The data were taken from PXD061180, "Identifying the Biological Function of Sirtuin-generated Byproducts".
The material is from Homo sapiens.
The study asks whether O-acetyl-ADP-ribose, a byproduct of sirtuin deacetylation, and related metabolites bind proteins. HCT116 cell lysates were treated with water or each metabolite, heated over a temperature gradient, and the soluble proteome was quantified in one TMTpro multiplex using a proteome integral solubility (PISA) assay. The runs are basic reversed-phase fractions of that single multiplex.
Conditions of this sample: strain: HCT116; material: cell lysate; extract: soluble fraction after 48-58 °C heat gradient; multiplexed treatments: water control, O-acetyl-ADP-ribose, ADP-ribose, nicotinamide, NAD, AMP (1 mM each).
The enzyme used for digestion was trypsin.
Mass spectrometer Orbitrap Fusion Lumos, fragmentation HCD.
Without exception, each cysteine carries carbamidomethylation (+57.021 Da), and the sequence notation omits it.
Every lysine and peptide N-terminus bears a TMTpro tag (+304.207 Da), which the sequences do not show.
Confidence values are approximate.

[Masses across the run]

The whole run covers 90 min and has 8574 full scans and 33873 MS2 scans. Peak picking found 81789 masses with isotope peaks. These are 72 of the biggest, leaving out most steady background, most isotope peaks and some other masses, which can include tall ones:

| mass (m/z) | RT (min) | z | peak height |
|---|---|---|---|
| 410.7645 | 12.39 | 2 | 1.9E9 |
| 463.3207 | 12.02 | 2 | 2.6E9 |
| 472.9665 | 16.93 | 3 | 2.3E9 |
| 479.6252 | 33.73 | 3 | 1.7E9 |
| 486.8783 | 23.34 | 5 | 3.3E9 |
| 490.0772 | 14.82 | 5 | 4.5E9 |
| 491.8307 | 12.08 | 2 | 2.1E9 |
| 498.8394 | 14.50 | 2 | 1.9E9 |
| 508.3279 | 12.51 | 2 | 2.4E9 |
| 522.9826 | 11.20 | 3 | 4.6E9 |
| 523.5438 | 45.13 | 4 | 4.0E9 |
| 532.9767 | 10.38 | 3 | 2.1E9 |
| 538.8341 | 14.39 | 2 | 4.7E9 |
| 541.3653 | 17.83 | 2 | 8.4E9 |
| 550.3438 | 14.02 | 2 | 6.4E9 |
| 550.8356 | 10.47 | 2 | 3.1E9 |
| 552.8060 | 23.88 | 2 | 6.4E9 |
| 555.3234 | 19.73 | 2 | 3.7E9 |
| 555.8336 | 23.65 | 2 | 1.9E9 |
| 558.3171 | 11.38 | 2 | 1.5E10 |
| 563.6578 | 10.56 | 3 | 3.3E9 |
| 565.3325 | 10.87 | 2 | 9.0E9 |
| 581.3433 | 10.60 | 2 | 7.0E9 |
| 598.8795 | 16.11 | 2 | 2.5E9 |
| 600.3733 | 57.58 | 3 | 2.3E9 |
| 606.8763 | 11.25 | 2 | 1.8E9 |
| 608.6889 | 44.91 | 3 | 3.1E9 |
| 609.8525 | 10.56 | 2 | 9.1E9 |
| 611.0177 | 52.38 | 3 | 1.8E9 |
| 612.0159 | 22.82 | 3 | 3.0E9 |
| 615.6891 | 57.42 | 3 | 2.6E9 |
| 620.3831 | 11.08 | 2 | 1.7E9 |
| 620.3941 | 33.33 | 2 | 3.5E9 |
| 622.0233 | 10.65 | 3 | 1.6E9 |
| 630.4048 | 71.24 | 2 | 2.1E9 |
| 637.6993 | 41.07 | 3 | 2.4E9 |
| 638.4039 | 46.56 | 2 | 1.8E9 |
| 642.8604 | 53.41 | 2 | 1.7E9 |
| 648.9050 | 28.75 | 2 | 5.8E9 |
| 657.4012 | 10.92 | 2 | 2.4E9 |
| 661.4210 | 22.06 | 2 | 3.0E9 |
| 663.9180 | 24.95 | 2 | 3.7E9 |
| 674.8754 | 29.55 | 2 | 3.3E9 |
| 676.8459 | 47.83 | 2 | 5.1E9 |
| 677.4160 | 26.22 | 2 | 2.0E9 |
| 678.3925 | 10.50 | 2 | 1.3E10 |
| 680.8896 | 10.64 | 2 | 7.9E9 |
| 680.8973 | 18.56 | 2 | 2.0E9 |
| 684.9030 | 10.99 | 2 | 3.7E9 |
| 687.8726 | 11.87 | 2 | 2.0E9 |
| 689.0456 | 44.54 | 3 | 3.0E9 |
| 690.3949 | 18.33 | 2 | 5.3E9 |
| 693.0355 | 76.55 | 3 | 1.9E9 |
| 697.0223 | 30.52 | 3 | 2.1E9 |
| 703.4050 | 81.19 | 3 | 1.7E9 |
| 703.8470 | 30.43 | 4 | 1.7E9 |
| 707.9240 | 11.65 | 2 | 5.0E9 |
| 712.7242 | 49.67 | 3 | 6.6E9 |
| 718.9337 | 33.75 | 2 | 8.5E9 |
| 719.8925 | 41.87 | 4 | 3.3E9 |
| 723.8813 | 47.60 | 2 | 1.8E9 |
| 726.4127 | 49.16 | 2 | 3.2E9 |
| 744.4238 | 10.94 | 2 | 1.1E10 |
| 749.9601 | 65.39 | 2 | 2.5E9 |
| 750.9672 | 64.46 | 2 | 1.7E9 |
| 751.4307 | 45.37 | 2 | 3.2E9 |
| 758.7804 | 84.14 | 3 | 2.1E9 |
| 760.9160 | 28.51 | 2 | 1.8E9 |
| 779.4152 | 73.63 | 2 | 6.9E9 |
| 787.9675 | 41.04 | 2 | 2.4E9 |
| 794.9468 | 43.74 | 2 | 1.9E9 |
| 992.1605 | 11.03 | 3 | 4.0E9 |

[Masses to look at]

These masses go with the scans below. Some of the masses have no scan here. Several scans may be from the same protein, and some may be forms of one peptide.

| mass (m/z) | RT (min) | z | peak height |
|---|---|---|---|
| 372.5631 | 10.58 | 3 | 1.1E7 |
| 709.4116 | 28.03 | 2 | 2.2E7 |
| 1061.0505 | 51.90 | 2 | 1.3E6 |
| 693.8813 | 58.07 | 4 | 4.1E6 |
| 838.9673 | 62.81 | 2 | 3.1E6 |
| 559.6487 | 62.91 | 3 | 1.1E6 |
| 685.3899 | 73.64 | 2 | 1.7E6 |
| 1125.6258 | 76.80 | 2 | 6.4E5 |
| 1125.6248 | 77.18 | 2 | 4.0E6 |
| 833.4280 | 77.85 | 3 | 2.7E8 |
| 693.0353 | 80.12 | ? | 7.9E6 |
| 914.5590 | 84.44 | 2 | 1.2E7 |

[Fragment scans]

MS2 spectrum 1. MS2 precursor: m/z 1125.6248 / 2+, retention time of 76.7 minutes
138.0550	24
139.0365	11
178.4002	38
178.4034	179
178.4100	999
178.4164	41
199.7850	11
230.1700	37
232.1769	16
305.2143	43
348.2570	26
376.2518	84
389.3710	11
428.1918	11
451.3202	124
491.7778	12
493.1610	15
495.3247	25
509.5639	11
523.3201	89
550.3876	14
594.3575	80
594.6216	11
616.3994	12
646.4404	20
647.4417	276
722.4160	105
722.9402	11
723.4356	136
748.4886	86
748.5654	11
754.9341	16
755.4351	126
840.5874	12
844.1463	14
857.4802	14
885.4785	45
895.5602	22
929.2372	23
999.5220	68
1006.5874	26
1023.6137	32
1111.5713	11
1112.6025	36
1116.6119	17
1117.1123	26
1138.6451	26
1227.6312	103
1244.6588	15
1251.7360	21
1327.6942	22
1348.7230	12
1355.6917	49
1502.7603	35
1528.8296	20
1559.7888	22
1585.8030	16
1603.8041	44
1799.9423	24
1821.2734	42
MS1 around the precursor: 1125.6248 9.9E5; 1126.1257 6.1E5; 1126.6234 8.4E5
Possible identities:
- AFAQYNLDQFTPVK (99%)
Source protein: F-actin-capping protein subunit alpha-2 (CAPZA2, P47755)
Peak assignments:
* 451.32 = y1 +K
* 550.39 = y2 +V
* 647.44 = y3 +P
* 748.49 = y4 +T
* 895.56 = y5 +F
* 1023.61 = y6 +Q
* 1138.65 = y7 +D
* 1251.74 = y8 +L
* 1528.83 = y10 +YN
* 376.25 = b1 +A
* 523.32 = b2 +F
* 594.36 = b3 +A
* 722.42 = b4 +Q
* 885.48 = b5 +Y
* 999.52 = b6 +N
* 1112.60 = b7 +L
* 1227.63 = b8 +D
* 1355.69 = b9 +Q
* 1502.76 = b10 +F
* 1603.80 = b11 +T
* 1799.94 = b13 +PV
* 1006.59 = y6-NH3
* 1585.80 = b11-H2O
* 348.26 = a1
* 495.32 = a2
* 857.48 = a5
* 1327.69 = a9
* 1116.61 = prec-H2O++
* 1117.11 = prec-NH3++
* 305.21 = whole tag

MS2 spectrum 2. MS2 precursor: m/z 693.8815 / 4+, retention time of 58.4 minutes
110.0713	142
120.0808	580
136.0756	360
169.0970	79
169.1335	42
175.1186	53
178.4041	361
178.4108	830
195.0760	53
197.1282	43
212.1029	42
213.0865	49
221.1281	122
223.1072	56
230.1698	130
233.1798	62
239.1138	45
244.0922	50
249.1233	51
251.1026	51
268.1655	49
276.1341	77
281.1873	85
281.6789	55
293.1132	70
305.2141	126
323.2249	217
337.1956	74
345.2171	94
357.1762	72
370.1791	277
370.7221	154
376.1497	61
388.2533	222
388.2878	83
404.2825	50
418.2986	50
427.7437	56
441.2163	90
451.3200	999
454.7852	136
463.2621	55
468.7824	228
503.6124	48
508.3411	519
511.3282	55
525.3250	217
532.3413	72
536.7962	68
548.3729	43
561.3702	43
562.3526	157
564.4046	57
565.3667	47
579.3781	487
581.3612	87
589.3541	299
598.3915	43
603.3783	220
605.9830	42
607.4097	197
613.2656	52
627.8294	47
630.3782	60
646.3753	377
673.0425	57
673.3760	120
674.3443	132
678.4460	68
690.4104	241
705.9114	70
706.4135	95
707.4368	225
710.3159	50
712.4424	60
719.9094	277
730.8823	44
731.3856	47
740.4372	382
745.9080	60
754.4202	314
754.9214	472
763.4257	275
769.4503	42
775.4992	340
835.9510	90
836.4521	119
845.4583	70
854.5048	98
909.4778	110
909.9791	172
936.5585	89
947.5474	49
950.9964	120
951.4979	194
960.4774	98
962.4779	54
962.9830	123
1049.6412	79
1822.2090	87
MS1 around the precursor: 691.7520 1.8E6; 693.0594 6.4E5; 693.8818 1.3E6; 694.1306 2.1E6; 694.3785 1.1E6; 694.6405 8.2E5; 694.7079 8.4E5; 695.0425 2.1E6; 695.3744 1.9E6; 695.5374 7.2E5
Possible identities:
- NLAHPVIQNFSYETFQQK (98%)
Source protein: Telomeric repeat-binding factor 2 (TERF2, Q15554)
Peak assignments:
* 451.32 = y1 +K
* 579.38 = y2 +Q
* 707.44 = y3 +Q
* 854.50 = y4 +F
* 532.34 = b2 +NL
* 603.38 = b3 +A
* 740.44 = b4 +H
* 370.72 = b4++
* 936.56 = b6 +PV
* 468.78 = b6++
* 1049.64 = b7 +I
* 525.33 = b7++
* 589.35 = b8++ +Q
* 646.38 = b9++ +N
* 719.91 = b10++ +F
* 763.43 = b11++ +S
* 909.48 = b13++ +YE
* 561.37 = y2-H2O
* 562.35 = y2-NH3
* 281.68 = y2-NH3++
* 690.41 = y3-NH3
* 909.98 = y12-H2O++
* 754.42 = b11-H2O++
* 835.95 = b12-H2O++
* 836.45 = b12-NH3++
* 951.00 = b14-H2O++
* 951.50 = b14-NH3++
* 712.44 = a4
* 169.13 = int. PV-CO
* 197.13 = int. PV
* 221.13 = int. TF-CO
* 223.11 = int. SY-CO
* 249.12 = int. TF
* 251.10 = int. SY
* 276.13 = int. FQ
* 293.11 = int. YE
* 110.07 = H immonium
* 120.08 = F immonium
* 136.08 = Y immonium
* 305.21 = whole tag
* 754.92 = b11-H2O++ isotope

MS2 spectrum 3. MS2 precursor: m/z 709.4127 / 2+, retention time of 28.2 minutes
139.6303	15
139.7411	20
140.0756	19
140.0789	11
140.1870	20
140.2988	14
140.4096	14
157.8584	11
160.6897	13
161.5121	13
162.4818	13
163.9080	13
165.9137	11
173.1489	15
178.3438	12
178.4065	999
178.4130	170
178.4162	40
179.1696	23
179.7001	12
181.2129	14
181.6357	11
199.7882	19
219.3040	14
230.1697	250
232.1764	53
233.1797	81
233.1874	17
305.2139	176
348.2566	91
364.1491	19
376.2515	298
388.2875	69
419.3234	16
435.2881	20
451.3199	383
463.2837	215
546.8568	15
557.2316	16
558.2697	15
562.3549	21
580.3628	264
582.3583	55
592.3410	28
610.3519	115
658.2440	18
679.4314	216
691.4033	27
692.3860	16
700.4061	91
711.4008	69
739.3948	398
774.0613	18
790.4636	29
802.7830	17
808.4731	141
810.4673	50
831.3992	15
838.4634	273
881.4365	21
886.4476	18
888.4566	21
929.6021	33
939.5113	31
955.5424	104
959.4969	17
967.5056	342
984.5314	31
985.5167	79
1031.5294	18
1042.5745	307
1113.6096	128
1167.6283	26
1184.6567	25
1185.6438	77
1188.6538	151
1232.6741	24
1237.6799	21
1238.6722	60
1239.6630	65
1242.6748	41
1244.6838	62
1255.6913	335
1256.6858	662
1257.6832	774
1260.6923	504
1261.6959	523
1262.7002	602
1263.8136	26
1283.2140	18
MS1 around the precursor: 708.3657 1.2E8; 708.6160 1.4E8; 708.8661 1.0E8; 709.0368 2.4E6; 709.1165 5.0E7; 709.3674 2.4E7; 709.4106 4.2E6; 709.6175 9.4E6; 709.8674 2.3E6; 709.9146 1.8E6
Possible identities:
- ASFEVEK (99%)
Source protein: Protein LZIC (LZIC, Q8WZA0)
Peak assignments:
* 451.32 = y1 +K
* 580.36 = y2 +E
* 679.43 = y3 +V
* 808.47 = y4 +E
* 955.54 = y5 +F
* 1042.57 = y6 +S
* 376.25 = b1 +A
* 463.28 = b2 +S
* 610.35 = b3 +F
* 739.39 = b4 +E
* 838.46 = b5 +V
* 967.51 = b6 +E
* 562.35 = y2-H2O
* 790.46 = y4-H2O
* 592.34 = b3-H2O
* 348.26 = a1
* 435.29 = a2
* 582.36 = a3
* 711.40 = a4
* 810.47 = a5
* 939.51 = a6
* 700.41 = prec-H2O++
* 364.15 = int. SFE
* 305.21 = whole tag

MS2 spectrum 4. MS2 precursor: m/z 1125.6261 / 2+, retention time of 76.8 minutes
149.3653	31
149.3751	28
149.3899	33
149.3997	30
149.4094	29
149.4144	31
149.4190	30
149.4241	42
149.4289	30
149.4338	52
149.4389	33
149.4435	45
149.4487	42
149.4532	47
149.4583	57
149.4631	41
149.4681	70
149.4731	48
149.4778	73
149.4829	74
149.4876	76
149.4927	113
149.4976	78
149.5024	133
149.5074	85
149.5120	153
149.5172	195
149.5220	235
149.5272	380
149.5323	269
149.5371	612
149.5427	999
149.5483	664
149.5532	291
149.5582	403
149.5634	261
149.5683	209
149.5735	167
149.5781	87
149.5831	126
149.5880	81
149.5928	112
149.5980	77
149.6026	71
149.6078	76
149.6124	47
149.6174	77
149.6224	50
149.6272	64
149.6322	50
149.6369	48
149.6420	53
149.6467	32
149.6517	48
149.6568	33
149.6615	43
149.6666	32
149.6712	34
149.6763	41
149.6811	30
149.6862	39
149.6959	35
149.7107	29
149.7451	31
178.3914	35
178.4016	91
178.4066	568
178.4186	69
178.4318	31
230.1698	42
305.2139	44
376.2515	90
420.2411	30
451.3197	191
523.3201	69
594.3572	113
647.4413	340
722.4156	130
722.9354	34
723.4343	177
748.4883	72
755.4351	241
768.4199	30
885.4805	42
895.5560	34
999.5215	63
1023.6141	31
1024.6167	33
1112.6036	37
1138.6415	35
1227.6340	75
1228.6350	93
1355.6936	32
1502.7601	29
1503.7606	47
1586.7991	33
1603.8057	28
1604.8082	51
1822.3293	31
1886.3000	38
Same precursor as scan 1 and at about the same time. The peaks in common include that scan's b10, b11, y1, y3, y4, y5, y6 and y7.
Possible identities:
- AFAQYNLDQFTPVK (90%)
Source protein: F-actin-capping protein subunit alpha-2 (CAPZA2, P47755)
Peak assignments:
* 451.32 = y1 +K
* 647.44 = y3 +PV
* 748.49 = y4 +T
* 895.56 = y5 +F
* 1023.61 = y6 +Q
* 1138.64 = y7 +D
* 376.25 = b1 +A
* 523.32 = b2 +F
* 594.36 = b3 +A
* 722.42 = b4 +Q
* 885.48 = b5 +Y
* 999.52 = b6 +N
* 1112.60 = b7 +L
* 1227.63 = b8 +D
* 1355.69 = b9 +Q
* 1502.76 = b10 +F
* 1603.81 = b11 +T
* 305.21 = whole tag
* 1024.62 = y6 isotope
* 1228.64 = b8 isotope
* 1503.76 = b10 isotope
* 1604.81 = b11 isotope

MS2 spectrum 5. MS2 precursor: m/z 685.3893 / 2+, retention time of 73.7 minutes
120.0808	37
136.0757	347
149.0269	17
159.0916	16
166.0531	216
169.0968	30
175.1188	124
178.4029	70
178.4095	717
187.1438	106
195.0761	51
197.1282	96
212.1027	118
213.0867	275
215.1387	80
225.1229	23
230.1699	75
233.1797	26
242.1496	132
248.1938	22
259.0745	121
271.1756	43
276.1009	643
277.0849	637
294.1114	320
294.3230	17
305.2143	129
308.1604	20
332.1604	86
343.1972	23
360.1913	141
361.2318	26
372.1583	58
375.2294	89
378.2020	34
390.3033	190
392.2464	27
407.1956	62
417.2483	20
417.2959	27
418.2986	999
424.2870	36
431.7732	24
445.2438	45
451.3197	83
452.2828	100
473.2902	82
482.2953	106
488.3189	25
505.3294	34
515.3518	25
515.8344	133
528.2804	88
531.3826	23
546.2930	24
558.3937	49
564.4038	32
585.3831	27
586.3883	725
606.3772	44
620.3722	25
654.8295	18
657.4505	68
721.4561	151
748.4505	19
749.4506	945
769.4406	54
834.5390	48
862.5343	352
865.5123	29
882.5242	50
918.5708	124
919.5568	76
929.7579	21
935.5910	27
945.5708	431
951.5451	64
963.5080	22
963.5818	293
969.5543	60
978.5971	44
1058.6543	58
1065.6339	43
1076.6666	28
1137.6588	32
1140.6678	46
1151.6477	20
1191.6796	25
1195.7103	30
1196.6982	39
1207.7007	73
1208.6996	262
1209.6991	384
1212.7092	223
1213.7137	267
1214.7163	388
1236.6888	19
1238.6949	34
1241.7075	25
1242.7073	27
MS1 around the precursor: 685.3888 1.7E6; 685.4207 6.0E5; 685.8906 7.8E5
Possible identities:
- LPAYLTIQM(+15.99) (99%)
Source protein: Ubiquitin carboxyl-terminal hydrolase 14 (USP14, P54578)
Peak assignments:
* 166.05 = y1 +M(+15.99)
* 294.11 = y2 +Q
* 407.20 = y3 +I
* 418.30 = b1 +L
* 515.35 = b2 +P
* 586.39 = b3 +A
* 749.45 = b4 +Y
* 862.53 = b5 +L
* 963.58 = b6 +T
* 1076.67 = b7 +I
* 276.10 = y2-H2O
* 277.08 = y2-NH3
* 343.20 = y3-CH4SO
* 945.57 = b6-H2O
* 1058.65 = b7-H2O
* 390.30 = a1
* 558.39 = a3
* 721.46 = a4
* 834.54 = a5
* 935.59 = a6
* 169.10 = int. PA
* 187.14 = int. LT-CO
* 197.13 = int. LT-H2O
* 215.14 = int. LT
* 242.15 = int. IQ
* 332.16 = int. PAY
* 360.19 = int. YLT-H2O
* 378.20 = int. YLT
* 445.24 = int. PAYL
* 546.29 = int. PAYLT
* 136.08 = Y immonium
* 305.21 = whole tag

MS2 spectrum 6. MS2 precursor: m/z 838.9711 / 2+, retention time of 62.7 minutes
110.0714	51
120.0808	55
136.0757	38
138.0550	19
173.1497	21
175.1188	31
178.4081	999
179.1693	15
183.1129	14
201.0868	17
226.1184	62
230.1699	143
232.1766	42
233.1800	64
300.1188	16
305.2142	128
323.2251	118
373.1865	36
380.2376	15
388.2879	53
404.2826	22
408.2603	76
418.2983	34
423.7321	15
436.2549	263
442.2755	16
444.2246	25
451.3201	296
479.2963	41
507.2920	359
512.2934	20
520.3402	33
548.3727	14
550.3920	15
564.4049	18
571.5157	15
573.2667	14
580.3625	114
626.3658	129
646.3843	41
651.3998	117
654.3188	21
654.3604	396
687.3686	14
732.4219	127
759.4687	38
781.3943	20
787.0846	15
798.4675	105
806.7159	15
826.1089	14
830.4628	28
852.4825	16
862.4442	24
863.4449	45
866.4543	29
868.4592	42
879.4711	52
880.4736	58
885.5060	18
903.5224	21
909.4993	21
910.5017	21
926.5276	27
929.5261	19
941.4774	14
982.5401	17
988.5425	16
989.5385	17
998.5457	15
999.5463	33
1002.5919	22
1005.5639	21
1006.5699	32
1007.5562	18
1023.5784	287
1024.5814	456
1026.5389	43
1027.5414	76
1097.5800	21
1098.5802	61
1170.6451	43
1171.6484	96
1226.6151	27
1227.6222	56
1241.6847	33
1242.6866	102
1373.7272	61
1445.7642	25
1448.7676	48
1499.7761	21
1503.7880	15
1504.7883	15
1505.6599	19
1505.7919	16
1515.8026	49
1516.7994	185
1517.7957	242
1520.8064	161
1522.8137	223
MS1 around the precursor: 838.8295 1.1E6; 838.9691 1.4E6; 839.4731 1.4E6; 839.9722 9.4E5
Possible identities:
- MAFPQFAEK (99%)
Source protein: Ubiquitin carboxyl-terminal hydrolase 14 (USP14, P54578)
Peak assignments:
* 451.32 = y1 +K
* 580.36 = y2 +E
* 651.40 = y3 +A
* 798.47 = y4 +F
* 926.53 = y5 +Q
* 1023.58 = y6 +P
* 512.29 = y6++
* 1170.65 = y7 +F
* 1241.68 = y8 +A
* 436.25 = b1 +M
* 507.29 = b2 +A
* 654.36 = b3 +F
* 879.47 = b5 +PQ
* 1026.54 = b6 +F
* 1097.58 = b7 +A
* 1226.62 = b8 +E
* 909.50 = y5-NH3
* 1005.56 = y6-H2O
* 862.44 = b5-NH3
* 408.26 = a1
* 479.30 = a2
* 626.37 = a3
* 998.55 = a6
* 830.46 = prec-NH3++
* 373.19 = int. FPQ
* 444.22 = int. AFPQ
* 573.27 = int. PQFAE
* 120.08 = F immonium
* 305.21 = whole tag
* 880.47 = b5 isotope
* 910.50 = y5-NH3 isotope

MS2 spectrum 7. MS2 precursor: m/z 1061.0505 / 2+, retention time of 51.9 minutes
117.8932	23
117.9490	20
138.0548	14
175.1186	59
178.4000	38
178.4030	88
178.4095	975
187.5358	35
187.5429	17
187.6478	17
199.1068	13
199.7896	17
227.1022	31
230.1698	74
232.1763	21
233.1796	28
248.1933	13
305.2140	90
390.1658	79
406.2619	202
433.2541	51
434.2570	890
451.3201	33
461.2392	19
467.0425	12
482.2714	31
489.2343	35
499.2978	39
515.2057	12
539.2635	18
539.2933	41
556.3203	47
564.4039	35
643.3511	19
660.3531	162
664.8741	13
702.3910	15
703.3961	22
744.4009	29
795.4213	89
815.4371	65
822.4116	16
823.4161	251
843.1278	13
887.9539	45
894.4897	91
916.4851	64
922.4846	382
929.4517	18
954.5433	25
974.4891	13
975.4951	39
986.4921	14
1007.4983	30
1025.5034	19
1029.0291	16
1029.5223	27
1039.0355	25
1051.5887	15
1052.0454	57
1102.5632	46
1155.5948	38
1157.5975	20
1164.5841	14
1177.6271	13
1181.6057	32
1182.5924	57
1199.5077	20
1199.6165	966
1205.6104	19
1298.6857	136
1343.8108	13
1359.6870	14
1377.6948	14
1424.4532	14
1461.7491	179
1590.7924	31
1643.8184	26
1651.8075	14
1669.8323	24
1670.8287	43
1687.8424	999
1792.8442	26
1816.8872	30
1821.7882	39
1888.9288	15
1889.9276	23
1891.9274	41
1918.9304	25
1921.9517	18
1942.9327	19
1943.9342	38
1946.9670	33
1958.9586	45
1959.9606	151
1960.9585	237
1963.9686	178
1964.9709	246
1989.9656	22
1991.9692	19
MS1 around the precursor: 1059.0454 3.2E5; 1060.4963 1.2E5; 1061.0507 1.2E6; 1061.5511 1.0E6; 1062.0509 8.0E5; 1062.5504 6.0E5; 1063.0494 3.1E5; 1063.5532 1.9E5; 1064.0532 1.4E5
Possible identities:
- EPEYVPWTATSGPGGIR (99%)
Source protein: Nuclear pore complex protein Nup133 (NUP133, Q8WUM0)
Peak assignments:
* 175.12 = y1 +R
* 499.30 = y5
* 556.32 = y6 +G
* 643.35 = y7 +S
* 744.40 = y8 +T
* 815.44 = y9 +A
* 916.49 = y10 +T
* 1102.56 = y11 +W
* 1199.62 = y12 +P
* 1298.69 = y13 +V
* 1461.75 = y14 +Y
* 1590.79 = y15 +E
* 1687.84 = y16 +P
* 434.26 = b1 +E
* 660.35 = b3 +PE
* 823.42 = b4 +Y
* 922.48 = b5 +V
* 1205.61 = b7 +PW
* 1377.69 = b9 +TA
* 1946.97 = b16
* 482.27 = y5-NH3
* 539.29 = y6-NH3
* 1181.61 = y12-H2O
* 1182.59 = y12-NH3
* 1669.83 = y16-H2O
* 1670.83 = y16-NH3
* 1359.69 = b9-H2O
* 406.26 = a1
* 795.42 = a4
* 894.49 = a5
* 1177.63 = a7
* 1052.05 = prec-H2O++
* 199.11 = int. PE-CO
* 227.10 = int. PE
* 390.17 = int. PEY
* 489.23 = int. PEYV
* 305.21 = whole tag

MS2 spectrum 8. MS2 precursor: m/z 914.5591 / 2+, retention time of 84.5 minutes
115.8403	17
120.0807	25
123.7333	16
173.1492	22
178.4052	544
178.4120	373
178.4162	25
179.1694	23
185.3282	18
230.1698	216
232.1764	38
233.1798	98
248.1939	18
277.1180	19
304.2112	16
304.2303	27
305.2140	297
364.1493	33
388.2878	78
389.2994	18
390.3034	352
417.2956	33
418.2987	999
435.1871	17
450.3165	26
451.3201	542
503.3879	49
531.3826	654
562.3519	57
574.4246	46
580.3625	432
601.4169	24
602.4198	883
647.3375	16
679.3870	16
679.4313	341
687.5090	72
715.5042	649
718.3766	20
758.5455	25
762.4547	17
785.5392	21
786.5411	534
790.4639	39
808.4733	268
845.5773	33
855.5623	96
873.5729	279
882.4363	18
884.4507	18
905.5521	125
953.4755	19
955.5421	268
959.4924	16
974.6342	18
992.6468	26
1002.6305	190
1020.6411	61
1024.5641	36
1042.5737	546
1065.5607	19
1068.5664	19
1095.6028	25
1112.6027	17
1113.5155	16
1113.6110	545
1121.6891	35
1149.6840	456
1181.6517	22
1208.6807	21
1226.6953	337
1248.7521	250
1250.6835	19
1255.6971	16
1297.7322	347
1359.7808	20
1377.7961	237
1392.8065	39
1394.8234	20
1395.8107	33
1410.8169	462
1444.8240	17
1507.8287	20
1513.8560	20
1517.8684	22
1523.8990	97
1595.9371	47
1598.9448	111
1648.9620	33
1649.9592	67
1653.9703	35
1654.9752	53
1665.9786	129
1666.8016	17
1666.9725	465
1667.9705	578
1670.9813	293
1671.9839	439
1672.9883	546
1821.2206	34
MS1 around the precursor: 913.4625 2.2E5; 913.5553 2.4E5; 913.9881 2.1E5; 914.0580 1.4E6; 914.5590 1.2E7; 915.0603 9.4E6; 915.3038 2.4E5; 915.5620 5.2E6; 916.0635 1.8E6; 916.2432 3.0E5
Against scan 3, the neutral mass is about 410.29 Da heavier. Shared peaks include scan 3's y1, y2, y3, y4, y5 and y6. Moved by the same mass: that scan's b1 to 786.54 (b5 here), b2 to 873.57 (b6 here), b3 to 1020.64 (b7 here), b4 to 1149.68 (b8 here), b5 to 1248.75 (b9 here).
Possible identities:
- ILALASFEVEK (99%)
Source protein: Protein LZIC (LZIC, Q8WZA0)
Peak assignments:
* 451.32 = y1 +K
* 580.36 = y2 +E
* 679.43 = y3 +V
* 808.47 = y4 +E
* 955.54 = y5 +F
* 1042.57 = y6 +S
* 1113.61 = y7 +A
* 1226.70 = y8 +L
* 1297.73 = y9 +A
* 1410.82 = y10 +L
* 418.30 = b1 +I
* 531.38 = b2 +L
* 602.42 = b3 +A
* 715.50 = b4 +L
* 786.54 = b5 +A
* 873.57 = b6 +S
* 1020.64 = b7 +F
* 1149.68 = b8 +E
* 1248.75 = b9 +V
* 1377.80 = b10 +E
* 562.35 = y2-H2O
* 790.46 = y4-H2O
* 1024.56 = y6-H2O
* 1095.60 = y7-H2O
* 1208.68 = y8-H2O
* 1392.81 = y10-H2O
* 855.56 = b6-H2O
* 1002.63 = b7-H2O
* 1359.78 = b10-H2O
* 390.30 = a1
* 503.39 = a2
* 574.42 = a3
* 687.51 = a4
* 758.55 = a5
* 845.58 = a6
* 992.65 = a7
* 1121.69 = a8
* 905.55 = prec-H2O++
* 277.12 = int. FE
* 364.15 = int. SFE
* 435.19 = int. ASFE
* 120.08 = F immonium
* 305.21 = whole tag

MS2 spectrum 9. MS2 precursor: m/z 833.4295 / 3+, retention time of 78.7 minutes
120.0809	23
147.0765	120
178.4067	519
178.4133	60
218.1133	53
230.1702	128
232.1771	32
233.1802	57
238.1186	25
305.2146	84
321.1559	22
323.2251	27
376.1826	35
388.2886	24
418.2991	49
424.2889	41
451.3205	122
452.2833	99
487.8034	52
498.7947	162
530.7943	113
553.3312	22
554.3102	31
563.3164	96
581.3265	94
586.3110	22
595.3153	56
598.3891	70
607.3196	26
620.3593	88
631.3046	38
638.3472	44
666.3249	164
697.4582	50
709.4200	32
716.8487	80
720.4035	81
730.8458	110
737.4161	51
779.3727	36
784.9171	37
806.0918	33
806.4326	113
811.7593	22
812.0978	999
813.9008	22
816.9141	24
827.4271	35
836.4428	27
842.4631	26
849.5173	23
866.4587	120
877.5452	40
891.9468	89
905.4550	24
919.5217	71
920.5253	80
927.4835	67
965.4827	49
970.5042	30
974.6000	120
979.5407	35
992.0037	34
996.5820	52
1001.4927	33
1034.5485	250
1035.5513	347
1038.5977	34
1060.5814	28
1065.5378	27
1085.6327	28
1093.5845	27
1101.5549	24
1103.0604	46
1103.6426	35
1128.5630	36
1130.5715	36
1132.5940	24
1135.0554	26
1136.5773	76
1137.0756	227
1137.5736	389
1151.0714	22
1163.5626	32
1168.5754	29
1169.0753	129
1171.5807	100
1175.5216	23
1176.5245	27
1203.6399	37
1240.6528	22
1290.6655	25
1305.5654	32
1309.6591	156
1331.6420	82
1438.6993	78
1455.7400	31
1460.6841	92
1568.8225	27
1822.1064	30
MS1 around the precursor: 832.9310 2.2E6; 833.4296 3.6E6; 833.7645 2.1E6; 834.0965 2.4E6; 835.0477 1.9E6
Possible identities: unassigned

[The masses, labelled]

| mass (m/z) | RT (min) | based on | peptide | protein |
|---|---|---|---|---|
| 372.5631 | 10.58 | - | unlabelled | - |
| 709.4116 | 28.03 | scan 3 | ASFEVEK | LZIC |
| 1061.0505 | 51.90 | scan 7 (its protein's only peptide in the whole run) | EPEYVPWTATSGPGGIR | NUP133 (rests on one peptide) |
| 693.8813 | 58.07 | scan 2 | NLAHPVIQNFSYETFQQK | TERF2 |
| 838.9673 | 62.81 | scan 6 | MAFPQFAEK | USP14 |
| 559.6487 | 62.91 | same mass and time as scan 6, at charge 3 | MAFPQFAEK | USP14 |
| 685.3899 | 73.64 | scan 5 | LPAYLTIQM(+15.99) | USP14 |
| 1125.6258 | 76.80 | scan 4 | AFAQYNLDQFTPVK | CAPZA2 |
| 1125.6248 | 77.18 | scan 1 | AFAQYNLDQFTPVK | CAPZA2 |
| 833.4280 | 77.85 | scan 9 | unlabelled | - |
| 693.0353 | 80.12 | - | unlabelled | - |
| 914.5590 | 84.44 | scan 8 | ILALASFEVEK | LZIC |

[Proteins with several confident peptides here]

- Scans 3 and 8: 2 peptides of Protein LZIC (LZIC, Q8WZA0). These scans cover residues 177-187 of its 190 residues.
- Scans 5 and 6: 2 peptides of Ubiquitin carboxyl-terminal hydrolase 14 (USP14, P54578). These scans cover residues 181-189 and 320-328 of its 494 residues.